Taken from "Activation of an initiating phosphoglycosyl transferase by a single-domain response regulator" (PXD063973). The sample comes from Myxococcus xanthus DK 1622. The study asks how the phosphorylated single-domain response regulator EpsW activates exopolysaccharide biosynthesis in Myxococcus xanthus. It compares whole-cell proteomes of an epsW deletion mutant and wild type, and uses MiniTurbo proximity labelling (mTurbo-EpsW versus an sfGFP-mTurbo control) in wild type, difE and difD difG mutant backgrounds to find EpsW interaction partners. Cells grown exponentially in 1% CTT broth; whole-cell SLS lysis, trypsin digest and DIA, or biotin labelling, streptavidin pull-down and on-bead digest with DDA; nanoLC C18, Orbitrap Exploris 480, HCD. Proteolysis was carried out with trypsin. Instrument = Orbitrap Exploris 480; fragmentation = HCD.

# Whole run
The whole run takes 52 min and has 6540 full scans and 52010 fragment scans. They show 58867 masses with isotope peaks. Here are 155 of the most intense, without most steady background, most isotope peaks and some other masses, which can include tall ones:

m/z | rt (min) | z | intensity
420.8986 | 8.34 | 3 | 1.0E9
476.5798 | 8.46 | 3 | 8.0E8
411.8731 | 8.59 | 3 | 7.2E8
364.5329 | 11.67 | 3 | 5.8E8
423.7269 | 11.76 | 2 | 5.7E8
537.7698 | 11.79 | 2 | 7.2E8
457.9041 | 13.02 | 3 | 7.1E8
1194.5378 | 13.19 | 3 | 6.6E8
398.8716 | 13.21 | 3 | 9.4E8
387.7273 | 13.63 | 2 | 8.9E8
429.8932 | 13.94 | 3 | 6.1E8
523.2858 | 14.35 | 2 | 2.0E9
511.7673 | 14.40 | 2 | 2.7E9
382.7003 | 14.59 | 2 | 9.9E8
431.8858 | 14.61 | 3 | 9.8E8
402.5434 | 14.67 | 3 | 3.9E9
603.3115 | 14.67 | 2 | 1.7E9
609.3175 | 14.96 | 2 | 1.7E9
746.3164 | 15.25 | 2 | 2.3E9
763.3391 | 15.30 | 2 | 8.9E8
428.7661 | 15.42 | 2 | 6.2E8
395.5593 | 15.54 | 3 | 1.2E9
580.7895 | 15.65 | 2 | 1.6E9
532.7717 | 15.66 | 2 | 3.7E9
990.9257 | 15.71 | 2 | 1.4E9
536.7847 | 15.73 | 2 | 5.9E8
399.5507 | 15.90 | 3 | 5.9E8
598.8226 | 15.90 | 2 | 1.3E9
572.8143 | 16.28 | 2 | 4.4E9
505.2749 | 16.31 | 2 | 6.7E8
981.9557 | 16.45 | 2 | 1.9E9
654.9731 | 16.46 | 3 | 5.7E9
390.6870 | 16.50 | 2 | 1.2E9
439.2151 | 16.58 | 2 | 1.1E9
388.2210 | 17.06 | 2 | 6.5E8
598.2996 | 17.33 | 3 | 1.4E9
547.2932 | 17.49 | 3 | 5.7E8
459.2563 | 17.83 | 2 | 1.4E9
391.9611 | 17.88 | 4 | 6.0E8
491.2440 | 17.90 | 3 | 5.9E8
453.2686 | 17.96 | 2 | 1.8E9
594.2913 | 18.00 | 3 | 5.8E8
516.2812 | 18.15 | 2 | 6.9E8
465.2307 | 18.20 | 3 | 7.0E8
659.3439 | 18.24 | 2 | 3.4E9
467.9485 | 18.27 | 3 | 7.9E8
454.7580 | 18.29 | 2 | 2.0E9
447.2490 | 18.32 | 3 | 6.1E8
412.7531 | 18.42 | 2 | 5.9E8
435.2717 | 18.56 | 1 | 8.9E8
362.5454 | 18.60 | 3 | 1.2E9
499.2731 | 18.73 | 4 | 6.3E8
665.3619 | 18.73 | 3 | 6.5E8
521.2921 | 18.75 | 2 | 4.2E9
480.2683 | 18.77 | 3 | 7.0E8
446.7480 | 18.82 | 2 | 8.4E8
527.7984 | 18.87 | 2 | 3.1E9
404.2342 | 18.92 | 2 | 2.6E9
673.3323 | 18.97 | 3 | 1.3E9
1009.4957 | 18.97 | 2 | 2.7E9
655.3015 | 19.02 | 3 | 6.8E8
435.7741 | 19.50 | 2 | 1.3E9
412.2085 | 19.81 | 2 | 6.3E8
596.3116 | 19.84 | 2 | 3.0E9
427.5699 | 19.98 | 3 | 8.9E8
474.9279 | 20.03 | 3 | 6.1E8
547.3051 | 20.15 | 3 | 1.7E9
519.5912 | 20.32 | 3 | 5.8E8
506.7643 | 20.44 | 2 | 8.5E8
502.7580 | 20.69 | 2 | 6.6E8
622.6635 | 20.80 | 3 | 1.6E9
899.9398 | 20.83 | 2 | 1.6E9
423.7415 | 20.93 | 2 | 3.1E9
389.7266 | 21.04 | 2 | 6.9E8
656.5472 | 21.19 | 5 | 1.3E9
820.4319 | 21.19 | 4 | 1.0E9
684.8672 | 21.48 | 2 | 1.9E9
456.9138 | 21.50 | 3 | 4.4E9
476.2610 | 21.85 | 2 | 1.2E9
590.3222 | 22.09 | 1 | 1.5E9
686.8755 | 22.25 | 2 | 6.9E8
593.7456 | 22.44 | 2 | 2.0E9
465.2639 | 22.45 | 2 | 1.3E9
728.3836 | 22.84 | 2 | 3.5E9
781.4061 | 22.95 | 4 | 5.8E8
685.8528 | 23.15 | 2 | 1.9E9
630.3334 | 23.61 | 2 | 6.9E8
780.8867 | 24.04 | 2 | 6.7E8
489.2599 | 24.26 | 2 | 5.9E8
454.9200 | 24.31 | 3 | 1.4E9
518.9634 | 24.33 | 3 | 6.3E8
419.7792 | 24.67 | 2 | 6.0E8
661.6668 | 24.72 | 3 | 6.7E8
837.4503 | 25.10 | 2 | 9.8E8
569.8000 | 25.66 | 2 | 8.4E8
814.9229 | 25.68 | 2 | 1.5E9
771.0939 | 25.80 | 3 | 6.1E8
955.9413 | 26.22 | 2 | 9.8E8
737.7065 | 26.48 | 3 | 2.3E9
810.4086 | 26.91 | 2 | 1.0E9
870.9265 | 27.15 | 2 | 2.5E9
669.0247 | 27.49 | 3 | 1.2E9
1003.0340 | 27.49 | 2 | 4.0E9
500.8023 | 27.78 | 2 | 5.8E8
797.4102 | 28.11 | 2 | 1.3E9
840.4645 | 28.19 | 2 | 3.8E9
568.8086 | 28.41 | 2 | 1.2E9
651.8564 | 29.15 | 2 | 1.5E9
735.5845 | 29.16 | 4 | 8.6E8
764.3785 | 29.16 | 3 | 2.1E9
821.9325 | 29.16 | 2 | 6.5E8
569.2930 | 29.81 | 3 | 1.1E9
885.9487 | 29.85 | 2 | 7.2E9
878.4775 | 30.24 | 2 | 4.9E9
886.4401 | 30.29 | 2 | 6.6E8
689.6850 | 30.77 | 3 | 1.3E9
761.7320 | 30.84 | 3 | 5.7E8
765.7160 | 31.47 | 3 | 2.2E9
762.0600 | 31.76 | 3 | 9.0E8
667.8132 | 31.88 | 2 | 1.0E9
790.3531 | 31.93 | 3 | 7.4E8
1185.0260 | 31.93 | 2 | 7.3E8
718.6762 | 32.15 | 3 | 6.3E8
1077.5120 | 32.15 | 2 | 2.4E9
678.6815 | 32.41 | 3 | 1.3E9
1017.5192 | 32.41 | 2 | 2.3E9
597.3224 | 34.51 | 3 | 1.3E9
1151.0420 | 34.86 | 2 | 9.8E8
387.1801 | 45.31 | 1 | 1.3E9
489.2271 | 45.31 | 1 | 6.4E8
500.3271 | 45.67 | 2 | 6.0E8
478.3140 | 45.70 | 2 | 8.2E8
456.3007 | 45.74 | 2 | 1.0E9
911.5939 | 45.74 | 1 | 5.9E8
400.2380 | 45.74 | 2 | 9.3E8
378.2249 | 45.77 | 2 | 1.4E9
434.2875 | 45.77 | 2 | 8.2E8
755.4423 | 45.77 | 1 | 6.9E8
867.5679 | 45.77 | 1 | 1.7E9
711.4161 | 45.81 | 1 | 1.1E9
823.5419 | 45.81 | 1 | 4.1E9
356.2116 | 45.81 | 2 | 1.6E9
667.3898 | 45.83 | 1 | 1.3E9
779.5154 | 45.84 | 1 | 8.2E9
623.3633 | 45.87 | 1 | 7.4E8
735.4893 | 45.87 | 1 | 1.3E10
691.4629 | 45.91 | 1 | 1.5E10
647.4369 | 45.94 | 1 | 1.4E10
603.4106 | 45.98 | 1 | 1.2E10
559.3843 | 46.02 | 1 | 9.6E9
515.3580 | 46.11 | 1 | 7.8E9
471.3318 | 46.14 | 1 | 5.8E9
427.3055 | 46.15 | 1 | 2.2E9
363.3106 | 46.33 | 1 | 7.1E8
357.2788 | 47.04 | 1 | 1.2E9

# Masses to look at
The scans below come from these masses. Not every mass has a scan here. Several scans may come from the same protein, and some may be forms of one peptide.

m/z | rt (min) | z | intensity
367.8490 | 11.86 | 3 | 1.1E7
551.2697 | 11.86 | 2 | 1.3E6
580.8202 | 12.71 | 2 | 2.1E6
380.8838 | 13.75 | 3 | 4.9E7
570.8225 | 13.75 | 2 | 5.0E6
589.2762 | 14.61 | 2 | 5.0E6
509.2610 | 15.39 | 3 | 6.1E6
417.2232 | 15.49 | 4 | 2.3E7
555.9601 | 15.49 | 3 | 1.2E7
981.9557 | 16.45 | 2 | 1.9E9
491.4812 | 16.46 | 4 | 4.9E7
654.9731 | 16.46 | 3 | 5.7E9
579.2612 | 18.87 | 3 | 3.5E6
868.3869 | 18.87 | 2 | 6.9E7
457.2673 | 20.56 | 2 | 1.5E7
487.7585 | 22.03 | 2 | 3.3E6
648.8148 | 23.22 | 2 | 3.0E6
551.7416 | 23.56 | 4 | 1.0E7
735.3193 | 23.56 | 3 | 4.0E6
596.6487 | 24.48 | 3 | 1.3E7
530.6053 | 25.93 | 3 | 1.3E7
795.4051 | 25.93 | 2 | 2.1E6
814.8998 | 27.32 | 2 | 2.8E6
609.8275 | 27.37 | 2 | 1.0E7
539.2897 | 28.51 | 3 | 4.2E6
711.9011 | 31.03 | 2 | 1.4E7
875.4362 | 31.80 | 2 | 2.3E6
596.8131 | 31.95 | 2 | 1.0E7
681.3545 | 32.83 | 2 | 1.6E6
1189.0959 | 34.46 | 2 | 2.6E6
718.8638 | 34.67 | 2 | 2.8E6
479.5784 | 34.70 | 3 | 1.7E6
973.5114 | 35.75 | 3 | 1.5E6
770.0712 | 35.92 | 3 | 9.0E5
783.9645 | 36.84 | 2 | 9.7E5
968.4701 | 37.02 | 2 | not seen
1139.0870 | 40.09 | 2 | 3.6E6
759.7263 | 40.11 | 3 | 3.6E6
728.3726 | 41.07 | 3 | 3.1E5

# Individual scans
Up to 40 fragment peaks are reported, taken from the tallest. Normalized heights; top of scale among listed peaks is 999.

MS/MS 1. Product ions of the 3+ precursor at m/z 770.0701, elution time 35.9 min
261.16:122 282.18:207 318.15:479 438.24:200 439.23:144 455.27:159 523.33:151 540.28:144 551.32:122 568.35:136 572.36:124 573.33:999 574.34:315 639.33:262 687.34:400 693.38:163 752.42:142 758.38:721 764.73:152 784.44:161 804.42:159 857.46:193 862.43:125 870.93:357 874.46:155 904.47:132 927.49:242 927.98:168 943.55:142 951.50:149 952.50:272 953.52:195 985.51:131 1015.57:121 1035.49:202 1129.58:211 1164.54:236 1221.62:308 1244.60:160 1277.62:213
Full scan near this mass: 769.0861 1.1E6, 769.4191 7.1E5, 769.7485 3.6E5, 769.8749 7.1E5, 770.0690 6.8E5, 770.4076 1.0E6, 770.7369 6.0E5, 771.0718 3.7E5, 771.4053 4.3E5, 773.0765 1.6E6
Labelled peaks:
439.23  y3
540.28  y4
687.34  y5
758.38  y6
857.46  y7
985.51  y8
1129.58  y10
1244.60  y11
870.93  y16^2+
927.49  y17^2+
455.27  b5
568.35  b6
862.43  y16-NH3^2+
438.24  b5-NH3
551.32  b6-NH3
282.18  int LPA
Best candidate: GGINILPALSQDGSQVAFTTYR, 90%

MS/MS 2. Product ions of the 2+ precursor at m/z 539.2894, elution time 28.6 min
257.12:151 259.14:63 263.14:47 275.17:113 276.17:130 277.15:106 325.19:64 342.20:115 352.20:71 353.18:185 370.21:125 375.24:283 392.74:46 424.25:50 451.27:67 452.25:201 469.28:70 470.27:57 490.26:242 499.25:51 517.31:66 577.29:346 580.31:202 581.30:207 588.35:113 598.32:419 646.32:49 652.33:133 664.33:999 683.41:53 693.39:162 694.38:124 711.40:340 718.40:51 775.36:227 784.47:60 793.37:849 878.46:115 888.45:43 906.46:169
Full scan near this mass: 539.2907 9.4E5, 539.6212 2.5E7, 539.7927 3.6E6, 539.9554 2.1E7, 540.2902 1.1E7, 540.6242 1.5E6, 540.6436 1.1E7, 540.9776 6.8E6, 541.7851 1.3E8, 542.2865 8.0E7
Labelled peaks: none made
Best candidate: not identified

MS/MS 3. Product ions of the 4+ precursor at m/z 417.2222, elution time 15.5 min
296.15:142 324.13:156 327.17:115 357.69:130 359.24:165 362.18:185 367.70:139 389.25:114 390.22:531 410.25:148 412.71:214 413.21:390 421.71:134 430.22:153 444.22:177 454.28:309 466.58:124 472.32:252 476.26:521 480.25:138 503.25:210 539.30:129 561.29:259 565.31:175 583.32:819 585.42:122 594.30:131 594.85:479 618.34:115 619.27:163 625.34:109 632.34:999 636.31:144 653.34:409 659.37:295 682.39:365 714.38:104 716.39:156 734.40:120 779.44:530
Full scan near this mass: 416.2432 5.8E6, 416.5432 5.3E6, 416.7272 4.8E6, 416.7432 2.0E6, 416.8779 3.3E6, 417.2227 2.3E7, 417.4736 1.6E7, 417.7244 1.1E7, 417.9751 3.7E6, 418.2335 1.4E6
Labelled peaks:
454.28  y4
583.32  y5
682.39  y6
779.44  y7
390.22  y7^2+
594.85  y11^2+
659.37  y12^2+
716.39  y13^2+
444.22  b8^2+
565.31  y5-H2O
324.13  int EGH
410.25  int GRPV
Best candidate: SFNEGRPVPVEGHLK, 99%

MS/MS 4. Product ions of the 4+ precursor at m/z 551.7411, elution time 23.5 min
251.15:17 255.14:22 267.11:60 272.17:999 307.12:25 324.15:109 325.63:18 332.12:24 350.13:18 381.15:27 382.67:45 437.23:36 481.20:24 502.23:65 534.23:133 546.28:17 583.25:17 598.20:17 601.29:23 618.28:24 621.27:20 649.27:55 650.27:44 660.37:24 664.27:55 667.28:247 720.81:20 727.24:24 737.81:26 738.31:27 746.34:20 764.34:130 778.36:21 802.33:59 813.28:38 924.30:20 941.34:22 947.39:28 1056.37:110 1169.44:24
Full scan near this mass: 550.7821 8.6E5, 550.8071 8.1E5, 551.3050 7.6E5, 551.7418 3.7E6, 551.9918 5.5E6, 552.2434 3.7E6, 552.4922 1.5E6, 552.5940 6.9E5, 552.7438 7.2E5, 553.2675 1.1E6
Labelled peaks:
272.17  y2
502.23  y4
601.29  y5
947.39  y8
664.27  y11^2+
720.81  y12^2+
324.15  b2
437.23  b3
667.28  b5
764.34  b6
382.67  b6^2+
737.81  b12^2+
802.33  b13^2+
255.14  y2-NH3
649.27  b5-H2O
251.15  int HL
381.15  int DQH
481.20  int HLDD
738.31  b12^2+ isotope
Best candidate: WHLDDPLDQHGC(+57.02)EVDDPR, 99%

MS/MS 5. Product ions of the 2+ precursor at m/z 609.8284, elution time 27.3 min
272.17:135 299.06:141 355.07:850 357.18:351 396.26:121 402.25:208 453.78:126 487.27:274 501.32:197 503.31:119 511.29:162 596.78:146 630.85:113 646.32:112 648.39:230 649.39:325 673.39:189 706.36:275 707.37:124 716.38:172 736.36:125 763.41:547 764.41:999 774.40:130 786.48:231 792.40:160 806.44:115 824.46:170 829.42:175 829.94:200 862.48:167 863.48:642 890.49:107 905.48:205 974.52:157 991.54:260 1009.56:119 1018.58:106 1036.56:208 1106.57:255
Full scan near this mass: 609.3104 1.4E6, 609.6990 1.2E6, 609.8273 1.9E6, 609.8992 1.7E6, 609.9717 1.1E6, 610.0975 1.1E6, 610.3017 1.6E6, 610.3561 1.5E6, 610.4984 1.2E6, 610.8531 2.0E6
Labelled peaks:
402.25  y3
501.32  y4
648.39  y5
763.41  y6
862.48  y7
357.18  b3
Best candidate: LDQVDFVNLR, 99%

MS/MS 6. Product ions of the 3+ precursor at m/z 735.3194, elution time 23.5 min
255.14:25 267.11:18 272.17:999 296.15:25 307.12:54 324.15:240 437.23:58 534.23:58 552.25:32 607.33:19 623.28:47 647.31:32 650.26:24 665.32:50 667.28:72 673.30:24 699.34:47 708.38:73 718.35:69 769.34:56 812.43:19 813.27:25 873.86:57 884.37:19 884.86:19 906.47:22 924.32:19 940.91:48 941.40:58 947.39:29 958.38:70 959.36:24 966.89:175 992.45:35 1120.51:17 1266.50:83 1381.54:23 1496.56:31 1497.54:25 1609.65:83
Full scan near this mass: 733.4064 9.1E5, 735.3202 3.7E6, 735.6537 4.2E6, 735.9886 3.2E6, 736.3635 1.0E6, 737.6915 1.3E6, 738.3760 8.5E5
Same neutral mass as scan 4, in a different charge state and at about the same time. Recurring here: scan 4's b2, b3, b5, y2 and y8.
Labelled peaks:
272.17  y2
947.39  y8
769.34  y13^2+
884.37  y15^2+
940.91  y16^2+
673.30  y17^3+
324.15  b2
437.23  b3
667.28  b5
992.45  b8
1120.51  b9
966.89  b16^2+
255.14  y2-NH3
958.38  b16-NH3^2+
296.15  a2
Best candidate: WHLDDPLDQHGC(+57.02)EVDDPR, 90%

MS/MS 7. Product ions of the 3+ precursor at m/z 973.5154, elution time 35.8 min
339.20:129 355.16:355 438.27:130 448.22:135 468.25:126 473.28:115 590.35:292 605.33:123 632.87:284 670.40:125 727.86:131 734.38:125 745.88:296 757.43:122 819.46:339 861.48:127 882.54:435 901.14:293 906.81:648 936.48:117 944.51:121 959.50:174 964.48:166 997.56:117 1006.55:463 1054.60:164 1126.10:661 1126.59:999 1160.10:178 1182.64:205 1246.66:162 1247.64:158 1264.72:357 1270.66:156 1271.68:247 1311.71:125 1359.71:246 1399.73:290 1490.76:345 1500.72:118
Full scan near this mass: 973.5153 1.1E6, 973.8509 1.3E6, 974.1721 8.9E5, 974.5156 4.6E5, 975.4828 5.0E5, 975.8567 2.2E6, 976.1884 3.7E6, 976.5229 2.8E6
Labelled peaks:
882.54  y8
997.56  y9
1054.60  y10
1264.72  y12
632.87  y12^2+
959.50  y19^2+
1126.10  y22^2+
1182.64  y23^2+
1246.66  y24^2+
1359.71  y26^2+
906.81  y26^3+
355.16  int PEQ
468.25  int PEQI
1126.59  y22^2+ isotope
Best candidate: LSPEQIGYIEAHGTGTPLGDPIELAALR, 90%

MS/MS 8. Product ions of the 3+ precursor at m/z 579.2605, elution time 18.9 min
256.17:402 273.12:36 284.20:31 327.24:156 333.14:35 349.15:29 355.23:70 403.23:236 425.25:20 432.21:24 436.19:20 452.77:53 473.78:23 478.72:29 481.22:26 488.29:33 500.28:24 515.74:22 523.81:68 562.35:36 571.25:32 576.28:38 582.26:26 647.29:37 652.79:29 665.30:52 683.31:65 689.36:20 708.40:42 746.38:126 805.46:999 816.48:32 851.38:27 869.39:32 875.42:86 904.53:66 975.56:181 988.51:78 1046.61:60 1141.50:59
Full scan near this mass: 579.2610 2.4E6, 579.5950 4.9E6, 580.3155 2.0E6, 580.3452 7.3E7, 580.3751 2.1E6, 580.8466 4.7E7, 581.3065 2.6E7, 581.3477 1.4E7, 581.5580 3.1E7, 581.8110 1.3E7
Labelled peaks:
333.14  y4
432.21  y5
481.22  b5
582.26  b6
683.31  b7
869.39  b8
478.72  b9^2+
1141.50  b11
571.25  b11^2+
652.79  b12^2+
665.30  b7-H2O
851.38  b8-H2O
Best candidate: NAHSATTWSGQYVGGAE, 90%

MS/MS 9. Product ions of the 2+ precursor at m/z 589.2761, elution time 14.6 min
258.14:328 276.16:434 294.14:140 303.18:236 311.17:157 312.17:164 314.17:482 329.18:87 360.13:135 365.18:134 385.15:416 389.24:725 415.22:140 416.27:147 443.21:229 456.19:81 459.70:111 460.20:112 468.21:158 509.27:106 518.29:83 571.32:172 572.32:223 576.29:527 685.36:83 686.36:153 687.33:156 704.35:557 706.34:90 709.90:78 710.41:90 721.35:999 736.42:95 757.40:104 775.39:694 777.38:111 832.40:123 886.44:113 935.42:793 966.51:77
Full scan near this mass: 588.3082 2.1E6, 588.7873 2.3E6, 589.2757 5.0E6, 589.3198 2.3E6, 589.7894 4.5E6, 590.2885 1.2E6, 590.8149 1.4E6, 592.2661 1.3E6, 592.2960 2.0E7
Labelled peaks:
303.18  y2
576.29  y4
704.35  y5
775.39  y6
935.42  y7
468.21  y7^2+
687.33  y5-NH3
459.70  y7-NH3^2+
385.15  b3-H2O
456.19  b4-H2O
360.13  int C(+57.02)AQ
460.20  y7-NH3^2+ isotope
Best candidate: EIC(+57.02)AQC(+57.02)LQR, 99%

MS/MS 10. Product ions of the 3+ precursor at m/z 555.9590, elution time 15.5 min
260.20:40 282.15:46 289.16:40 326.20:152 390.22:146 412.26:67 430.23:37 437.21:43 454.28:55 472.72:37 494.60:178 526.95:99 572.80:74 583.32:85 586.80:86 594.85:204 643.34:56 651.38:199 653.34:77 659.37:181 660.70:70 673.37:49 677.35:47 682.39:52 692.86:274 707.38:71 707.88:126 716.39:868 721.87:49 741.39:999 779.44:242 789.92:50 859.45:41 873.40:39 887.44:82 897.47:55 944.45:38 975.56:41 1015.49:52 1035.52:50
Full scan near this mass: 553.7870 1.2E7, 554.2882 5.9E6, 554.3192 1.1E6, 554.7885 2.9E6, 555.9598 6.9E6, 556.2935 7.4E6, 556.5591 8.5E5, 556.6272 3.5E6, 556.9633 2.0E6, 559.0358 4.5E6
Same neutral mass as scan 3, at another charge and at about the same time. The peaks in common include scan 3's y4, y5, y6, y7, y7^2+, y11^2+, y12^2+ and y13^2+.
Labelled peaks:
260.20  y2
454.28  y4
583.32  y5
682.39  y6
779.44  y7
390.22  y7^2+
975.56  y9
594.85  y11^2+
659.37  y12^2+
716.39  y13^2+
789.92  y14^2+
526.95  y14^3+
887.44  b8
707.38  y13-H2O^2+
707.88  y13-NH3^2+
859.45  a8
Best candidate: SFNEGRPVPVEGHLK, 99%

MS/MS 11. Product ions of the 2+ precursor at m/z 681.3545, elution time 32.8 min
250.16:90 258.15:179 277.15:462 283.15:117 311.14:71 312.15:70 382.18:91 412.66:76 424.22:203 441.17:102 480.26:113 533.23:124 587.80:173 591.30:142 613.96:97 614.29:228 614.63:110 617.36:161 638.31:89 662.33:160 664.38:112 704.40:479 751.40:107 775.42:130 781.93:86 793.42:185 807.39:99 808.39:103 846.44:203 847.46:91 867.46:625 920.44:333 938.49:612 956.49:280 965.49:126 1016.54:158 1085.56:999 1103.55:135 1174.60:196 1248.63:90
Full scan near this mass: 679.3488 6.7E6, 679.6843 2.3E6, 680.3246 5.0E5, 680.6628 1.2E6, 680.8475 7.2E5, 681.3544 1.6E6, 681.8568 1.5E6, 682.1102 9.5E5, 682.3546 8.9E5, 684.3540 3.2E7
Labelled peaks:
617.36  y5
704.40  y6
867.46  y7
938.49  y8
1085.56  y9
1248.63  y10
277.15  b2
424.22  b3
283.15  int YF-CO
311.14  int YF
382.18  int YFA
Best candidate: LYFAYSTILDR, 90%

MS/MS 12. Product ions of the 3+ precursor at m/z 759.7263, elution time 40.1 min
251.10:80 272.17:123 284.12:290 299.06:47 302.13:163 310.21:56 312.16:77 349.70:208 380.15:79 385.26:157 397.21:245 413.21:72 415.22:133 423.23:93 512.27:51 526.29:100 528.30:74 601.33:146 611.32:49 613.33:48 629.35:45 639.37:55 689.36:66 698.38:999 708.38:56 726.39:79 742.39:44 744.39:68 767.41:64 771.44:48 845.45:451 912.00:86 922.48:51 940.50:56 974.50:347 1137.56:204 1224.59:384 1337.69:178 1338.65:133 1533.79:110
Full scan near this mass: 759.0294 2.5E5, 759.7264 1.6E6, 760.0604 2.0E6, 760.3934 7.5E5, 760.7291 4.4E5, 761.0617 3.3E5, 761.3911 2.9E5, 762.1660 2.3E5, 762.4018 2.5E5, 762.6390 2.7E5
Labelled peaks:
272.17  y2
385.26  y3
601.33  y5
698.38  y6
349.70  y6^2+
845.45  y7
423.23  y7^2+
974.50  y8
1137.56  y9
1224.59  y10
1337.69  y11
1533.79  y13
767.41  y13^2+
302.13  b3
415.22  b4
528.30  b5
629.35  b6
744.39  b7
940.50  b9
284.12  b3-H2O
397.21  b4-H2O
922.48  b9-H2O
251.10  int SY
310.21  int PVI
312.16  int DPV
380.15  int SYE
413.21  int TDPV
689.36  int PVISYE
Best candidate: DVSILTDPVISYEFPTDLPR, 99%

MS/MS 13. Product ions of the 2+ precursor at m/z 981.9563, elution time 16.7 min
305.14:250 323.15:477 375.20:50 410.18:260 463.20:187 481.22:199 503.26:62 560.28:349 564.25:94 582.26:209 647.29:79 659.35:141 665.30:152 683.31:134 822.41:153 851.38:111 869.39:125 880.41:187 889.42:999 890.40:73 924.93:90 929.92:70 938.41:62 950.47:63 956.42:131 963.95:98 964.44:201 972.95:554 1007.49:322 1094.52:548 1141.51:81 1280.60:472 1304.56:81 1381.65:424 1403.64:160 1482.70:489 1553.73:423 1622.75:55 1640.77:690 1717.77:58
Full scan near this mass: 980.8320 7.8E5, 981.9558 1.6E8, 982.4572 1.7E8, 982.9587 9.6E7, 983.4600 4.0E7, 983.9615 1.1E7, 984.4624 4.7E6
Relative to scan 8, this peptide measures about 227.14 Da heavier. Shared peaks include scan 8's b5, b6, b7, b8 and b11. Moved by the same mass: scan 8's y4 to 560.28 (y6 here), y5 to 659.35 (y7 here).
Labelled peaks:
375.20  y3
503.26  y5
560.28  y6
659.35  y7
822.41  y8
950.47  y9
1007.49  y10
1094.52  y11
1280.60  y12
1381.65  y13
1482.70  y14
1553.73  y15
1640.77  y16
889.42  y17^2+
924.93  y18^2+
323.15  b3
410.18  b4
481.22  b5
582.26  b6
683.31  b7
869.39  b8
956.42  b9
1141.51  b11
1304.56  b12
1403.64  b13
1717.77  b17
1622.75  y16-H2O
880.41  y17-H2O^2+
305.14  b3-H2O
463.20  b5-H2O
564.25  b6-H2O
665.30  b7-H2O
851.38  b8-H2O
938.41  b9-H2O
972.95  precursor-H2O^2+
Best candidate: NAHSATTWSGQYVGGAEAR, 99%

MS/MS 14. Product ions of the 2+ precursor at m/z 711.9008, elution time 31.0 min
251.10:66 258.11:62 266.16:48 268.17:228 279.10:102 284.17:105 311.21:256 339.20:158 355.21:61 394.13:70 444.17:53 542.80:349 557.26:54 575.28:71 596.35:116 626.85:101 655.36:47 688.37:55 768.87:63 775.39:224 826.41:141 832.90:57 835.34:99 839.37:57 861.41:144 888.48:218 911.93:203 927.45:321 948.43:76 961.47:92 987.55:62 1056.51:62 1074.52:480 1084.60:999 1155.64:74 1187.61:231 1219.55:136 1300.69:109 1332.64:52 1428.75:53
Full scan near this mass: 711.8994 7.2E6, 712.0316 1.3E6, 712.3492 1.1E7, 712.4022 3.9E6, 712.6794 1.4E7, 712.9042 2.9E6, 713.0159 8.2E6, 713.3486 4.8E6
Labelled peaks:
575.28  y5
688.37  y6
775.39  y7
888.48  y8
987.55  y9
1084.60  y10
542.80  y10^2+
1155.64  y11
626.85  y12^2+
655.36  y13^2+
268.17  b3
339.20  b4
311.21  a4
Best candidate: LGPAPVISLADVDR, 99%
Probable co-eluting peptide: LDYDAEGALLFTDDGALAHK/3 at m/z 712.35, with y2 284.17, y6 596.35, y8 826.41, b8 835.34, y9 927.45, b9 948.43, y10 1074.52, y11 1187.61, y12 1300.69, y14 1428.75

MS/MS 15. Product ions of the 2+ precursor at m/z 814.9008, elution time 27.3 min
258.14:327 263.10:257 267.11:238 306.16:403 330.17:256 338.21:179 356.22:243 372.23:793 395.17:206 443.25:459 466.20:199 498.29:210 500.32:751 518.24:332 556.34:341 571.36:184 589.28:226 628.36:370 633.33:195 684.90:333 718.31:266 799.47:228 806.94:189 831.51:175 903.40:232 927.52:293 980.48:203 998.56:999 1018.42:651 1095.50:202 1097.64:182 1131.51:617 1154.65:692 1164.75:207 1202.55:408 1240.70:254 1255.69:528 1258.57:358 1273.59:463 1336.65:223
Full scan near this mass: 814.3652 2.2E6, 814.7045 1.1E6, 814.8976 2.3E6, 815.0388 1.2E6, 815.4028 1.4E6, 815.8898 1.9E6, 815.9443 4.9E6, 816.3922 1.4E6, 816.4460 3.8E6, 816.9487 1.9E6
Labelled peaks:
306.16  y2
518.24  y4
589.28  y5
718.31  y6
903.40  y8
1018.42  y9
1131.51  y10
1202.55  y11
1273.59  y12
356.22  b3
498.29  b5
338.21  b3-H2O
Best candidate: ELLAAIDNAEAPDMR, 99%

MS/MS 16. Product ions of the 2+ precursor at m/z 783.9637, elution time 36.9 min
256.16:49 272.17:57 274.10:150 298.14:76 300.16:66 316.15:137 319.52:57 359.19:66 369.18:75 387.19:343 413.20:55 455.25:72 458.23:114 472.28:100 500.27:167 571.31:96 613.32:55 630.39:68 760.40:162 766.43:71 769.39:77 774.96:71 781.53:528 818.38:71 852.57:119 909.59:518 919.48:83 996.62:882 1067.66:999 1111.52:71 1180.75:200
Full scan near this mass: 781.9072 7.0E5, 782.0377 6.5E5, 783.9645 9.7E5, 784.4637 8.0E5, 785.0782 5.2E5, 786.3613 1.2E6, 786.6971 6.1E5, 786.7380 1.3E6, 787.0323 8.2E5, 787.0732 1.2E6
Labelled peaks:
781.53  y7
852.57  y8
909.59  y9
996.62  y10
1067.66  y11
1180.75  y12
316.15  b3
387.19  b4
500.27  b5
571.31  b6
298.14  b3-H2O
369.18  b4-H2O
359.19  a4
472.28  a5
774.96  precursor-H2O^2+
274.10  int SDA
300.16  int DAL
Best candidate: LSDALASGAPILAVIR, 90%

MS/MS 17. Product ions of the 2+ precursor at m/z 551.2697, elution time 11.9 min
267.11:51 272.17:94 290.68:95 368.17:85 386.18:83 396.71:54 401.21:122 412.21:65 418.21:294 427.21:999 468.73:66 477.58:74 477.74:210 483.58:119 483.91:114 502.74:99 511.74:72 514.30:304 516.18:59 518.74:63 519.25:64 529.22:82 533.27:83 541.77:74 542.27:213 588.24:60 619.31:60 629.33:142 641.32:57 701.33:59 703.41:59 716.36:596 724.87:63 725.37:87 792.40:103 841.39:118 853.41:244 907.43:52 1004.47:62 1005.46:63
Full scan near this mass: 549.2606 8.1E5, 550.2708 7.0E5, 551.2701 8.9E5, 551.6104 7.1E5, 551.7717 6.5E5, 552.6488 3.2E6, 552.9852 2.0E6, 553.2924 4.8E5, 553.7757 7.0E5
Labelled peaks:
401.21  y3
514.30  y4
629.33  y5
716.36  y6
853.41  y7
427.21  y7^2+
477.74  y8^2+
386.18  b3
588.24  b5
701.33  b6
418.21  y7-H2O^2+
468.73  y8-H2O^2+
368.17  b3-H2O
542.27  precursor-H2O^2+
Best candidate: FTHSDLPER, 99%

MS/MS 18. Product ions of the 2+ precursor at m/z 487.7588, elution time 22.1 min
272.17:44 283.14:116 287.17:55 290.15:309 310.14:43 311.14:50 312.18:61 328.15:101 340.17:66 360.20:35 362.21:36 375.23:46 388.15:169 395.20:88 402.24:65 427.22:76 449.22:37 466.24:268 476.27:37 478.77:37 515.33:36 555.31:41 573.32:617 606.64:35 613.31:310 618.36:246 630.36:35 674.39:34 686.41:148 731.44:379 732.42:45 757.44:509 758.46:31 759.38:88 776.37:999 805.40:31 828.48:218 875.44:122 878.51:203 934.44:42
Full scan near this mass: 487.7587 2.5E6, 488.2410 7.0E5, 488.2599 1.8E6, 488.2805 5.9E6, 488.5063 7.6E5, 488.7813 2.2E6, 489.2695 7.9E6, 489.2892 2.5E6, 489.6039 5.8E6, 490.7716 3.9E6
Labelled peaks:
395.20  y3
466.24  y4
613.31  y5
776.37  y6
875.44  y7
362.21  b3
449.22  y4-NH3
Best candidate: VVYFAGYR, 99%
Probable co-eluting peptide: FAALPTEVK/2 at m/z 488.28, with b3 290.15, y4 476.27, y5 573.32, y6 686.41, y7 757.44, y8 828.48

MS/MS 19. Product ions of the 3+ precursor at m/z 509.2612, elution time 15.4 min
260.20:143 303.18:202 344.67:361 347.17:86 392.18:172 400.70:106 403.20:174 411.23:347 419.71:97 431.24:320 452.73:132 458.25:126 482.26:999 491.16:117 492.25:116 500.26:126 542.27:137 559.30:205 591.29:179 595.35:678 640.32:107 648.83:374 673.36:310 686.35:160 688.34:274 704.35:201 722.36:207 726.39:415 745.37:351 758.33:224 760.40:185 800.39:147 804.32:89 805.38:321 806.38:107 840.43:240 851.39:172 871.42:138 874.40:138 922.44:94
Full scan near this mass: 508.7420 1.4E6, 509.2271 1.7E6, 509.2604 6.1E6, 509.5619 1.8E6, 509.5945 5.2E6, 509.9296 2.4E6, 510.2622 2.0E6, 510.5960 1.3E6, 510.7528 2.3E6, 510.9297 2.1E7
Labelled peaks:
411.23  y3
482.26  y4
595.35  y5
726.39  y6
840.43  y7
648.83  y11^2+
686.35  b6
800.39  b7
400.70  b7^2+
640.32  y11-NH3^2+
704.35  y12-NH3^2+
392.18  b7-NH3^2+
Best candidate: TQKEQANMLAYTK, 99%
Probable co-eluting peptide: SGDAC(+57.02)IAEYQQAGR/3 at m/z 509.23, with y3 303.18, y4 431.24, b5 491.16, y5 559.30, y6 722.36, b8 804.32, y8 922.44

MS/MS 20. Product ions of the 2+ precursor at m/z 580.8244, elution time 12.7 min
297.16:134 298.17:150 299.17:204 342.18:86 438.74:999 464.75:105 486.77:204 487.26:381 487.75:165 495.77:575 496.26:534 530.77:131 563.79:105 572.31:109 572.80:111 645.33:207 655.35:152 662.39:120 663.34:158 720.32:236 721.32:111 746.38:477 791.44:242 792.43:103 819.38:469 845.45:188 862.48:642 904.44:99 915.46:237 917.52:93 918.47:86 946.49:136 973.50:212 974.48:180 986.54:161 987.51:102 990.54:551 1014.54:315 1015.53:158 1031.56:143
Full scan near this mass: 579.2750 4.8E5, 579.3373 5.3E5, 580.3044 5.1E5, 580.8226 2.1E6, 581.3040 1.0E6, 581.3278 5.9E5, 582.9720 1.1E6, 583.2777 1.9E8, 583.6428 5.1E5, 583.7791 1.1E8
Labelled peaks:
662.39  y5
791.44  y6
862.48  y7
990.54  y8
495.77  y8^2+
299.17  b3
655.35  b6
915.46  b8
1014.54  b9
845.45  y7-NH3
973.50  y8-NH3
486.77  y8-H2O^2+
487.26  y8-NH3^2+
986.54  a9
572.31  precursor-NH3^2+
Best candidate: GIQAERPYVK, 99%

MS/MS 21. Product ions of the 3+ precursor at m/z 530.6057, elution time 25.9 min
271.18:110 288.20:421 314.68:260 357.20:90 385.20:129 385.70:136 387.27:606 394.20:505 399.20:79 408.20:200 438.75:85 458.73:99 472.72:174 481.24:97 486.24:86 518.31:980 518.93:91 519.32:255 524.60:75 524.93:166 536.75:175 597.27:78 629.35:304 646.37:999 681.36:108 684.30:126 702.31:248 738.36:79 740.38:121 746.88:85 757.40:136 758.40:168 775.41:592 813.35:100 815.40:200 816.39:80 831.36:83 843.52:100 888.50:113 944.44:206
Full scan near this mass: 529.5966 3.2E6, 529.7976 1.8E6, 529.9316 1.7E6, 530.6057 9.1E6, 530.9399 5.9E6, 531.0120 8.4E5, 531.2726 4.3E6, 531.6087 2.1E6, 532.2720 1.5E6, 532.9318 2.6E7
Labelled peaks:
288.20  y2
387.27  y3
518.31  y4
646.37  y5
775.41  y6
888.50  y7
681.36  y11^2+
746.88  y12^2+
357.20  b3
486.24  b4
702.31  b6
815.40  b7
408.20  b7^2+
944.44  b8
472.72  b8^2+
536.75  b9^2+
271.18  y2-NH3
629.35  y5-NH3
757.40  y6-H2O
738.36  y12-NH3^2+
684.30  b6-H2O
399.20  b7-H2O^2+
524.60  precursor-H2O^3+
524.93  precursor-NH3^3+
Best candidate: PMKESELEQMVLR, 99%

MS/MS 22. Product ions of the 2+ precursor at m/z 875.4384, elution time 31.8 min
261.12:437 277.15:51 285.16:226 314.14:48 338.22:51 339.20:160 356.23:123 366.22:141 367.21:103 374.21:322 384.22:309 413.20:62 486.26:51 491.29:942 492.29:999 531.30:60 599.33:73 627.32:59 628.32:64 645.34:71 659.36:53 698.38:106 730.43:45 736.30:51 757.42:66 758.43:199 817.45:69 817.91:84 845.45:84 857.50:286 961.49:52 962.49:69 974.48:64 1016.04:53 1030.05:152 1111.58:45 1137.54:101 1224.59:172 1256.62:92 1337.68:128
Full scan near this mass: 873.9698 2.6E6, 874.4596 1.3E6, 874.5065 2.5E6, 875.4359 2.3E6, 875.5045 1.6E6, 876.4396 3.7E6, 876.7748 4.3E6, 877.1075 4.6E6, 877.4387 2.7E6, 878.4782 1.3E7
Compared with scan 12, this peptide measures about 527.29 Da lighter. Recurring here: scan 12's y6, y7, y8, y9, y10 and y11. Shifted by that mass: that scan's b9 to 413.20 (b4 here).
Labelled peaks:
698.38  y6
845.45  y7
974.48  y8
1137.54  y9
1224.59  y10
1337.68  y11
314.14  b3
413.20  b4
Best candidate: TDPVISYEFPTDLPR, 90%

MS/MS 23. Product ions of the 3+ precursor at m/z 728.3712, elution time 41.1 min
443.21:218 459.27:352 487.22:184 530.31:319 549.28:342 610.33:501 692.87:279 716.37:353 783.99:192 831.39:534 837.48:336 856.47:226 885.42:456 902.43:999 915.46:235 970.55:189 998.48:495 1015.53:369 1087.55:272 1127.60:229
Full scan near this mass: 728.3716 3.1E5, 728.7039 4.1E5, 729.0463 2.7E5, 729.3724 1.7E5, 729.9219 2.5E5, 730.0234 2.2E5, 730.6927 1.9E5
Labelled peaks:
459.27  y4
530.31  y5
716.37  y7
831.39  y8
902.43  y9
1015.53  y10
998.48  b10
885.42  y9-NH3
443.21  y9-NH3^2+
Best candidate: LNEEAAADAIVALADDAAGQVR, 90%

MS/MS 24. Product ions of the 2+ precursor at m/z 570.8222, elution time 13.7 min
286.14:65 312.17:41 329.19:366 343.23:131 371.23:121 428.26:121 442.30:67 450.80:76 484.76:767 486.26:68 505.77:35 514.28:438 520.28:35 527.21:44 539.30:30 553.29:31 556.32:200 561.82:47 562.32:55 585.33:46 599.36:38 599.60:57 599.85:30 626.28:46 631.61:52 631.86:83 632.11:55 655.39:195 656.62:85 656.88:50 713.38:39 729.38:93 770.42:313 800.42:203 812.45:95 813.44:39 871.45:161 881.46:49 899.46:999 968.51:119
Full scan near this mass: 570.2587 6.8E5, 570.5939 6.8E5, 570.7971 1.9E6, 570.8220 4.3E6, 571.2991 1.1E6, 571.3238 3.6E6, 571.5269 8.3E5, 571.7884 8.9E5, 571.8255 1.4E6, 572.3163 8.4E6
Labelled peaks:
329.19  y3
428.26  y4
556.32  y5
655.39  y6
770.42  y7
899.46  y8
514.28  y9^2+
371.23  b3
486.26  b4
585.33  b5
713.38  b6
812.45  b7
312.17  y3-NH3
539.30  y5-NH3
505.77  y9-NH3^2+
343.23  a3
561.82  precursor-H2O^2+
562.32  precursor-H2O^2+ isotope
Best candidate: LKEDVQVPGR, 99%
Probable co-eluting peptide: TAPAAGDDVPVK/2 at m/z 570.80, with y4 442.30, y7 729.38, y8 800.42, y9 871.45, y10 968.51

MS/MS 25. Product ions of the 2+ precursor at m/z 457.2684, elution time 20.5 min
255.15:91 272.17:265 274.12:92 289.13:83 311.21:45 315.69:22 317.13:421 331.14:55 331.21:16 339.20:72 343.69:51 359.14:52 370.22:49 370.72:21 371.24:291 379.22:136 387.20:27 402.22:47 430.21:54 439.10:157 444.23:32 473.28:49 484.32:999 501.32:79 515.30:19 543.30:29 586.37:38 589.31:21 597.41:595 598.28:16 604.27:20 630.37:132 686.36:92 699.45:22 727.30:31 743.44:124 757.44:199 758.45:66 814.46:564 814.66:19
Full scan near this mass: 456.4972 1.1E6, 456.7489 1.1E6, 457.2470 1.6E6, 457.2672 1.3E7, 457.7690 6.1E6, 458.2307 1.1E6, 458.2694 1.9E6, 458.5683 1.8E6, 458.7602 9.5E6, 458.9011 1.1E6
Labelled peaks:
272.17  y2
371.24  y3
484.32  y4
597.41  y5
757.44  y6
379.22  y6^2+
814.46  y7
317.13  b3
430.21  b4
543.30  b5
255.15  y2-NH3
289.13  a3
402.22  a4
515.30  a5
274.12  int C(+57.02)I
331.14  int GC(+57.02)I
387.20  int C(+57.02)II
444.23  int GC(+57.02)II
Best candidate: VGC(+57.02)IIVPR, 99%

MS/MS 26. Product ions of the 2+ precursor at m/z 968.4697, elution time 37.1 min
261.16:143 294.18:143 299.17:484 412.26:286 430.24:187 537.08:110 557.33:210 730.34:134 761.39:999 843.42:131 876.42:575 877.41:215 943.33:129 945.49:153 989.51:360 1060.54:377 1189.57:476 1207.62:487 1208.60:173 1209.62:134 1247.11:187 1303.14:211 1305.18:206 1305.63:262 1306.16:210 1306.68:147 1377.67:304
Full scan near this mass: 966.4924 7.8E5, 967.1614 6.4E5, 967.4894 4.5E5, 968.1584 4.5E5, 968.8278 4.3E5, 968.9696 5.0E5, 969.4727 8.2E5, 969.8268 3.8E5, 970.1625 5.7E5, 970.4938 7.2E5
Labelled peaks:
430.24  y4
761.39  y7
989.51  y9
1207.62  y11
876.42  b8
1060.54  b10
261.16  int LF
Best candidate: VEANSDLFALDPFSPSAR, 90%

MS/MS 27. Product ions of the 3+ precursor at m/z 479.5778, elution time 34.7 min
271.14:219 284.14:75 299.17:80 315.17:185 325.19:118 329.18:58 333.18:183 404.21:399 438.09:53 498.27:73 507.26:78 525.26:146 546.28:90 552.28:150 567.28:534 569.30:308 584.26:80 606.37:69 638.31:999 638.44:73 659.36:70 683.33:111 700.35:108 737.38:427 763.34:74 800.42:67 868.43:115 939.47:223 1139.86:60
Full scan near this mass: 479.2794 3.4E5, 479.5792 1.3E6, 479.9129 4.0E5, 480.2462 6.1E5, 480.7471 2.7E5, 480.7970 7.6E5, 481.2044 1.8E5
Labelled peaks:
333.18  y3
404.21  y4
567.28  y5
284.14  y5^2+
638.31  y6
737.38  y7
868.43  y8
939.47  y9
271.14  b3
498.27  b5
569.30  b6
700.35  b7
315.17  y3-H2O
525.26  y10-H2O^2+
552.28  b6-NH3
683.33  b7-NH3
299.17  int VQA
Best candidate: GNVVQAMVAYAEGK, 99%

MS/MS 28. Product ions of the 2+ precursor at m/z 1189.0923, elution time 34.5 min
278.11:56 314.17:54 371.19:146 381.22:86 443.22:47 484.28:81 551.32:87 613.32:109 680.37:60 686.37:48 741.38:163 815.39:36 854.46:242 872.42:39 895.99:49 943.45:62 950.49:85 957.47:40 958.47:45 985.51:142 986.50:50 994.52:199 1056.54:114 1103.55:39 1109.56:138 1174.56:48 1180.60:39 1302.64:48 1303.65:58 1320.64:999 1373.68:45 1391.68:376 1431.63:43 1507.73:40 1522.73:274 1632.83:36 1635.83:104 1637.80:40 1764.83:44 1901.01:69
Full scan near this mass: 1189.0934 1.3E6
Labelled peaks:
381.22  y3
551.32  y5
680.37  y6
994.52  y10
1109.56  y11
1320.64  y13
1391.68  y14
1522.73  y15
1635.83  y16
1103.55  y21^2+
371.19  b4
484.28  b5
613.32  b6
741.38  b7
854.46  b8
985.51  b9
1056.54  b10
1302.64  y13-H2O
1373.68  y14-H2O
314.17  int AEL
443.22  int AELE
1303.65  y13-H2O isotope
Best candidate: AVAELEQLMAPNN(+0.98)GGSLEGLYAK at M+1, 90%

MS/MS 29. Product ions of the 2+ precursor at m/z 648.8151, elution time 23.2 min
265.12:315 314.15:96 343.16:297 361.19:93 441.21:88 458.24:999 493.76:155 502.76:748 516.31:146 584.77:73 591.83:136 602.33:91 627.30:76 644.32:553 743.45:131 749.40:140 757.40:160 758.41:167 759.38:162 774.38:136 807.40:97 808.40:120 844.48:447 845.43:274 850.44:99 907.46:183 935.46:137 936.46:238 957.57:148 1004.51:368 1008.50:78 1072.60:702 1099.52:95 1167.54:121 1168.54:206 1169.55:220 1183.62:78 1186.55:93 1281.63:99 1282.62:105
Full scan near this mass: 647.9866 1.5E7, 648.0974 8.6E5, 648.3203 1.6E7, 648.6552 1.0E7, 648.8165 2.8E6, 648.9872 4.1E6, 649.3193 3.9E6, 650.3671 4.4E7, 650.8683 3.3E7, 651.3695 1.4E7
Labelled peaks:
361.19  y3
602.33  y5
749.40  y6
850.44  y7
907.46  y8
1004.51  y9
502.76  y9^2+
936.46  b8
493.76  y9-H2O^2+
265.12  a2
Best candidate: EYPGTFQLDAR, 99%
Probable co-eluting peptide: VVVNHEEQYSIWPADR/3 at m/z 647.98, with y4 458.24, y5 644.32, y6 757.40, b7 807.40, b8 935.46

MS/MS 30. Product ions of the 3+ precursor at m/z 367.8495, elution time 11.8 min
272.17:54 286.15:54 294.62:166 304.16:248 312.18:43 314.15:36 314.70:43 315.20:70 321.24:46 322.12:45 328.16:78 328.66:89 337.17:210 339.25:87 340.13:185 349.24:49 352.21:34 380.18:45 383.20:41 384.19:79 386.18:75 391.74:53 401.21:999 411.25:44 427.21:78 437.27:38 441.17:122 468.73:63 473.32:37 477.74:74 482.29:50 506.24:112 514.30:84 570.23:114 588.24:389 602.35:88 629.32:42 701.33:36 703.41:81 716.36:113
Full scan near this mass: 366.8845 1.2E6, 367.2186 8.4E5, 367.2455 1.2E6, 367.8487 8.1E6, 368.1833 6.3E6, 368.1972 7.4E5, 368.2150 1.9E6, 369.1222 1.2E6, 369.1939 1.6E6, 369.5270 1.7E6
The same neutral mass as scan 17, at another charge and at about the same time. Recurring here: that scan's b5, b6, y3, y4, y5, y6, y7^2+ and y8^2+.
Labelled peaks:
304.16  y2
401.21  y3
514.30  y4
629.32  y5
716.36  y6
427.21  y7^2+
477.74  y8^2+
386.18  b3
588.24  b5
294.62  b5^2+
701.33  b6
286.15  y2-H2O
383.20  y3-H2O
384.19  y3-NH3
468.73  y8-H2O^2+
570.23  b5-H2O
322.12  int HSD-H2O
340.13  int HSD
441.17  int THSD
Best candidate: FTHSDLPER, 99%

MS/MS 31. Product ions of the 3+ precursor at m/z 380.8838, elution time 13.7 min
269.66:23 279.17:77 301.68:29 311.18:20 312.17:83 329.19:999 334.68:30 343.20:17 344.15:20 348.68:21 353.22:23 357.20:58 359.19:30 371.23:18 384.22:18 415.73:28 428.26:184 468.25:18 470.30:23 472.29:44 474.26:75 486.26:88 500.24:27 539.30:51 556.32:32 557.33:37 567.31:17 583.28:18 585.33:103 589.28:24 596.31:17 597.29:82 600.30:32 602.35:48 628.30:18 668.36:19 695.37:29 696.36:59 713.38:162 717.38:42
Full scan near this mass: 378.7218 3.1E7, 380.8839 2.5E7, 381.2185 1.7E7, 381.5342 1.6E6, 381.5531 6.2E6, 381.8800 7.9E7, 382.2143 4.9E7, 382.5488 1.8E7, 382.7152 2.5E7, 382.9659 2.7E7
Same neutral mass as scan 24, in a different charge state and at about the same time. The peaks in common include that scan's b3, b4, b5, b6, y3, y4 and y5.
Labelled peaks:
329.19  y3
428.26  y4
556.32  y5
371.23  b3
486.26  b4
585.33  b5
713.38  b6
357.20  b6^2+
311.18  y3-H2O
312.17  y3-NH3
539.30  y5-NH3
353.22  b3-H2O
468.25  b4-H2O
567.31  b5-H2O
695.37  b6-H2O
696.36  b6-NH3
348.68  b6-NH3^2+
557.33  a5
344.15  int EDV
Best candidate: LKEDVQVPGR, 99%

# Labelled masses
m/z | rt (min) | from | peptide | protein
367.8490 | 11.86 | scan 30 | FTHSDLPER | Antibiotic biosynthesis protein (Q1D6P0)
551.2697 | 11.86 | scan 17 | FTHSDLPER | Antibiotic biosynthesis protein (Q1D6P0)
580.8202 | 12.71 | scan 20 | GIQAERPYVK | Antibiotic biosynthesis protein (Q1D6P0)
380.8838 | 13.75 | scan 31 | LKEDVQVPGR | Immunity MXAN-0049 protein domain-containing protein (Q1DE14)
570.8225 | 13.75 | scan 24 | LKEDVQVPGR | Immunity MXAN-0049 protein domain-containing protein (Q1DE14)
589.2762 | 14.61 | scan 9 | EIC(+57.02)AQC(+57.02)LQR | FAD-binding FR-type domain-containing protein (Q1D1I7)
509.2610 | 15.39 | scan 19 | TQKEQANMLAYTK | Antibiotic biosynthesis protein (Q1D6P0)
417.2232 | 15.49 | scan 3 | SFNEGRPVPVEGHLK | Immunity MXAN-0049 protein domain-containing protein (Q1DE14)
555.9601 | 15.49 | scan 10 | SFNEGRPVPVEGHLK | Immunity MXAN-0049 protein domain-containing protein (Q1DE14)
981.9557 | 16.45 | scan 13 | NAHSATTWSGQYVGGAEAR | Streptavidin (P22629) of Streptomyces avidinii, a contaminant
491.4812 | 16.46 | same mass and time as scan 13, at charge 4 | NAHSATTWSGQYVGGAEAR | Streptavidin (P22629) of Streptomyces avidinii, a contaminant
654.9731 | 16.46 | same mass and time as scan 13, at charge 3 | NAHSATTWSGQYVGGAEAR | Streptavidin (P22629) of Streptomyces avidinii, a contaminant
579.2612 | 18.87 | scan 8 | NAHSATTWSGQYVGGAE | Streptavidin (P22629) of Streptomyces avidinii, a contaminant
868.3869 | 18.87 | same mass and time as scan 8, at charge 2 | NAHSATTWSGQYVGGAE | Streptavidin (P22629) of Streptomyces avidinii, a contaminant
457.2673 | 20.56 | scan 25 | VGC(+57.02)IIVPR | Antibiotic biosynthesis protein (Q1D6P0)
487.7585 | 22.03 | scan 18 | VVYFAGYR | FAD-binding FR-type domain-containing protein (Q1D1I7)
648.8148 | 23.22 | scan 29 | EYPGTFQLDAR | FAD-binding FR-type domain-containing protein (Q1D1I7)
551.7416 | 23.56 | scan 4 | WHLDDPLDQHGC(+57.02)EVDDPR | Immunity MXAN-0049 protein domain-containing protein (Q1DE14)
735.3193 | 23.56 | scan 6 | WHLDDPLDQHGC(+57.02)EVDDPR | Immunity MXAN-0049 protein domain-containing protein (Q1DE14)
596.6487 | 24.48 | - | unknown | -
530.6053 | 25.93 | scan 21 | PMKESELEQMVLR | Lipoprotein (Q1D9C9)
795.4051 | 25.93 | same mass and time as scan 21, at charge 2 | PMKESELEQMVLR | Lipoprotein (Q1D9C9)
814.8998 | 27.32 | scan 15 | ELLAAIDNAEAPDMR | Conserved domain protein (Q1D8P5)
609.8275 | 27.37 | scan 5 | LDQVDFVNLR | FAD-binding FR-type domain-containing protein (Q1D1I7)
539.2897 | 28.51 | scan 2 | unknown | -
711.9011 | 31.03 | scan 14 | LGPAPVISLADVDR | FAD-binding FR-type domain-containing protein (Q1D1I7)
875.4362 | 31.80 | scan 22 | TDPVISYEFPTDLPR | Antibiotic biosynthesis protein (Q1D6P0)
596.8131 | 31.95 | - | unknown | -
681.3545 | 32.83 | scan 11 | LYFAYSTILDR | Gamma-glutamylcyclotransferase (Q1D656)
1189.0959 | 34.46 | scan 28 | AVAELEQLMAPNN(+0.98)GGSLEGLYAK at M+1 | Antibiotic biosynthesis protein (Q1D6P0)
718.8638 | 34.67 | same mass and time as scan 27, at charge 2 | GNVVQAMVAYAEGK | FAD-binding FR-type domain-containing protein (Q1D1I7)
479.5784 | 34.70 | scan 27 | GNVVQAMVAYAEGK | FAD-binding FR-type domain-containing protein (Q1D1I7)
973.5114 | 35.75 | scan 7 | LSPEQIGYIEAHGTGTPLGDPIELAALR | Non-ribosomal peptide synthetase (Q1D448)
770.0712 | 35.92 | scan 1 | GGINILPALSQDGSQVAFTTYR | tolB
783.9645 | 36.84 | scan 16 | LSDALASGAPILAVIR | Non-ribosomal peptide synthetase (Q1D448)
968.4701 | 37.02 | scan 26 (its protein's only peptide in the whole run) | VEANSDLFALDPFSPSAR | Radical SAM protein (A0A7Y4IIJ2) (rests on one peptide)
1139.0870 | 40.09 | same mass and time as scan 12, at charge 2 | DVSILTDPVISYEFPTDLPR | Antibiotic biosynthesis protein (Q1D6P0)
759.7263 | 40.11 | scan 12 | DVSILTDPVISYEFPTDLPR | Antibiotic biosynthesis protein (Q1D6P0)
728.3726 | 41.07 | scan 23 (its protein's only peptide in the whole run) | LNEEAAADAIVALADDAAGQVR | PBS lyase HEAT-like repeat protein (Q1CWZ7) (rests on one peptide)

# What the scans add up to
- Scans 3, 4, 6, 10, 24 and 31: 3 peptides of Immunity MXAN-0049 protein domain-containing protein (MXAN_0847, Q1DE14). These scans cover residues 11-53 of its 191 residues.
- Scans 5, 9, 14, 18, 27 and 29: 6 peptides of FAD-binding FR-type domain-containing protein (MXAN_5336, Q1D1I7). These scans cover residues 815-825, 1071-1078, 1118-1145, 1190-1198 and 1220-1229 of its 1259 residues.
- Scans 7 and 16: 2 peptides of Non-ribosomal peptide synthetase (MXAN_4402, Q1D448). These scans cover residues 364-379 and 413-440 of its 2742 residues.
- Scans 8 and 13: 2 peptides of Streptavidin (P22629, Streptomyces avidinii), a common contaminant. These scans cover residues 109-127 of its 183 residues.
- Scans 12, 17, 19, 20, 22, 25, 28 and 30: 7 peptides of Antibiotic biosynthesis protein (MXAN_3488, Q1D6P0). These scans cover residues 87-122, 265-293, 319-326 and 514-523 of its 529 residues.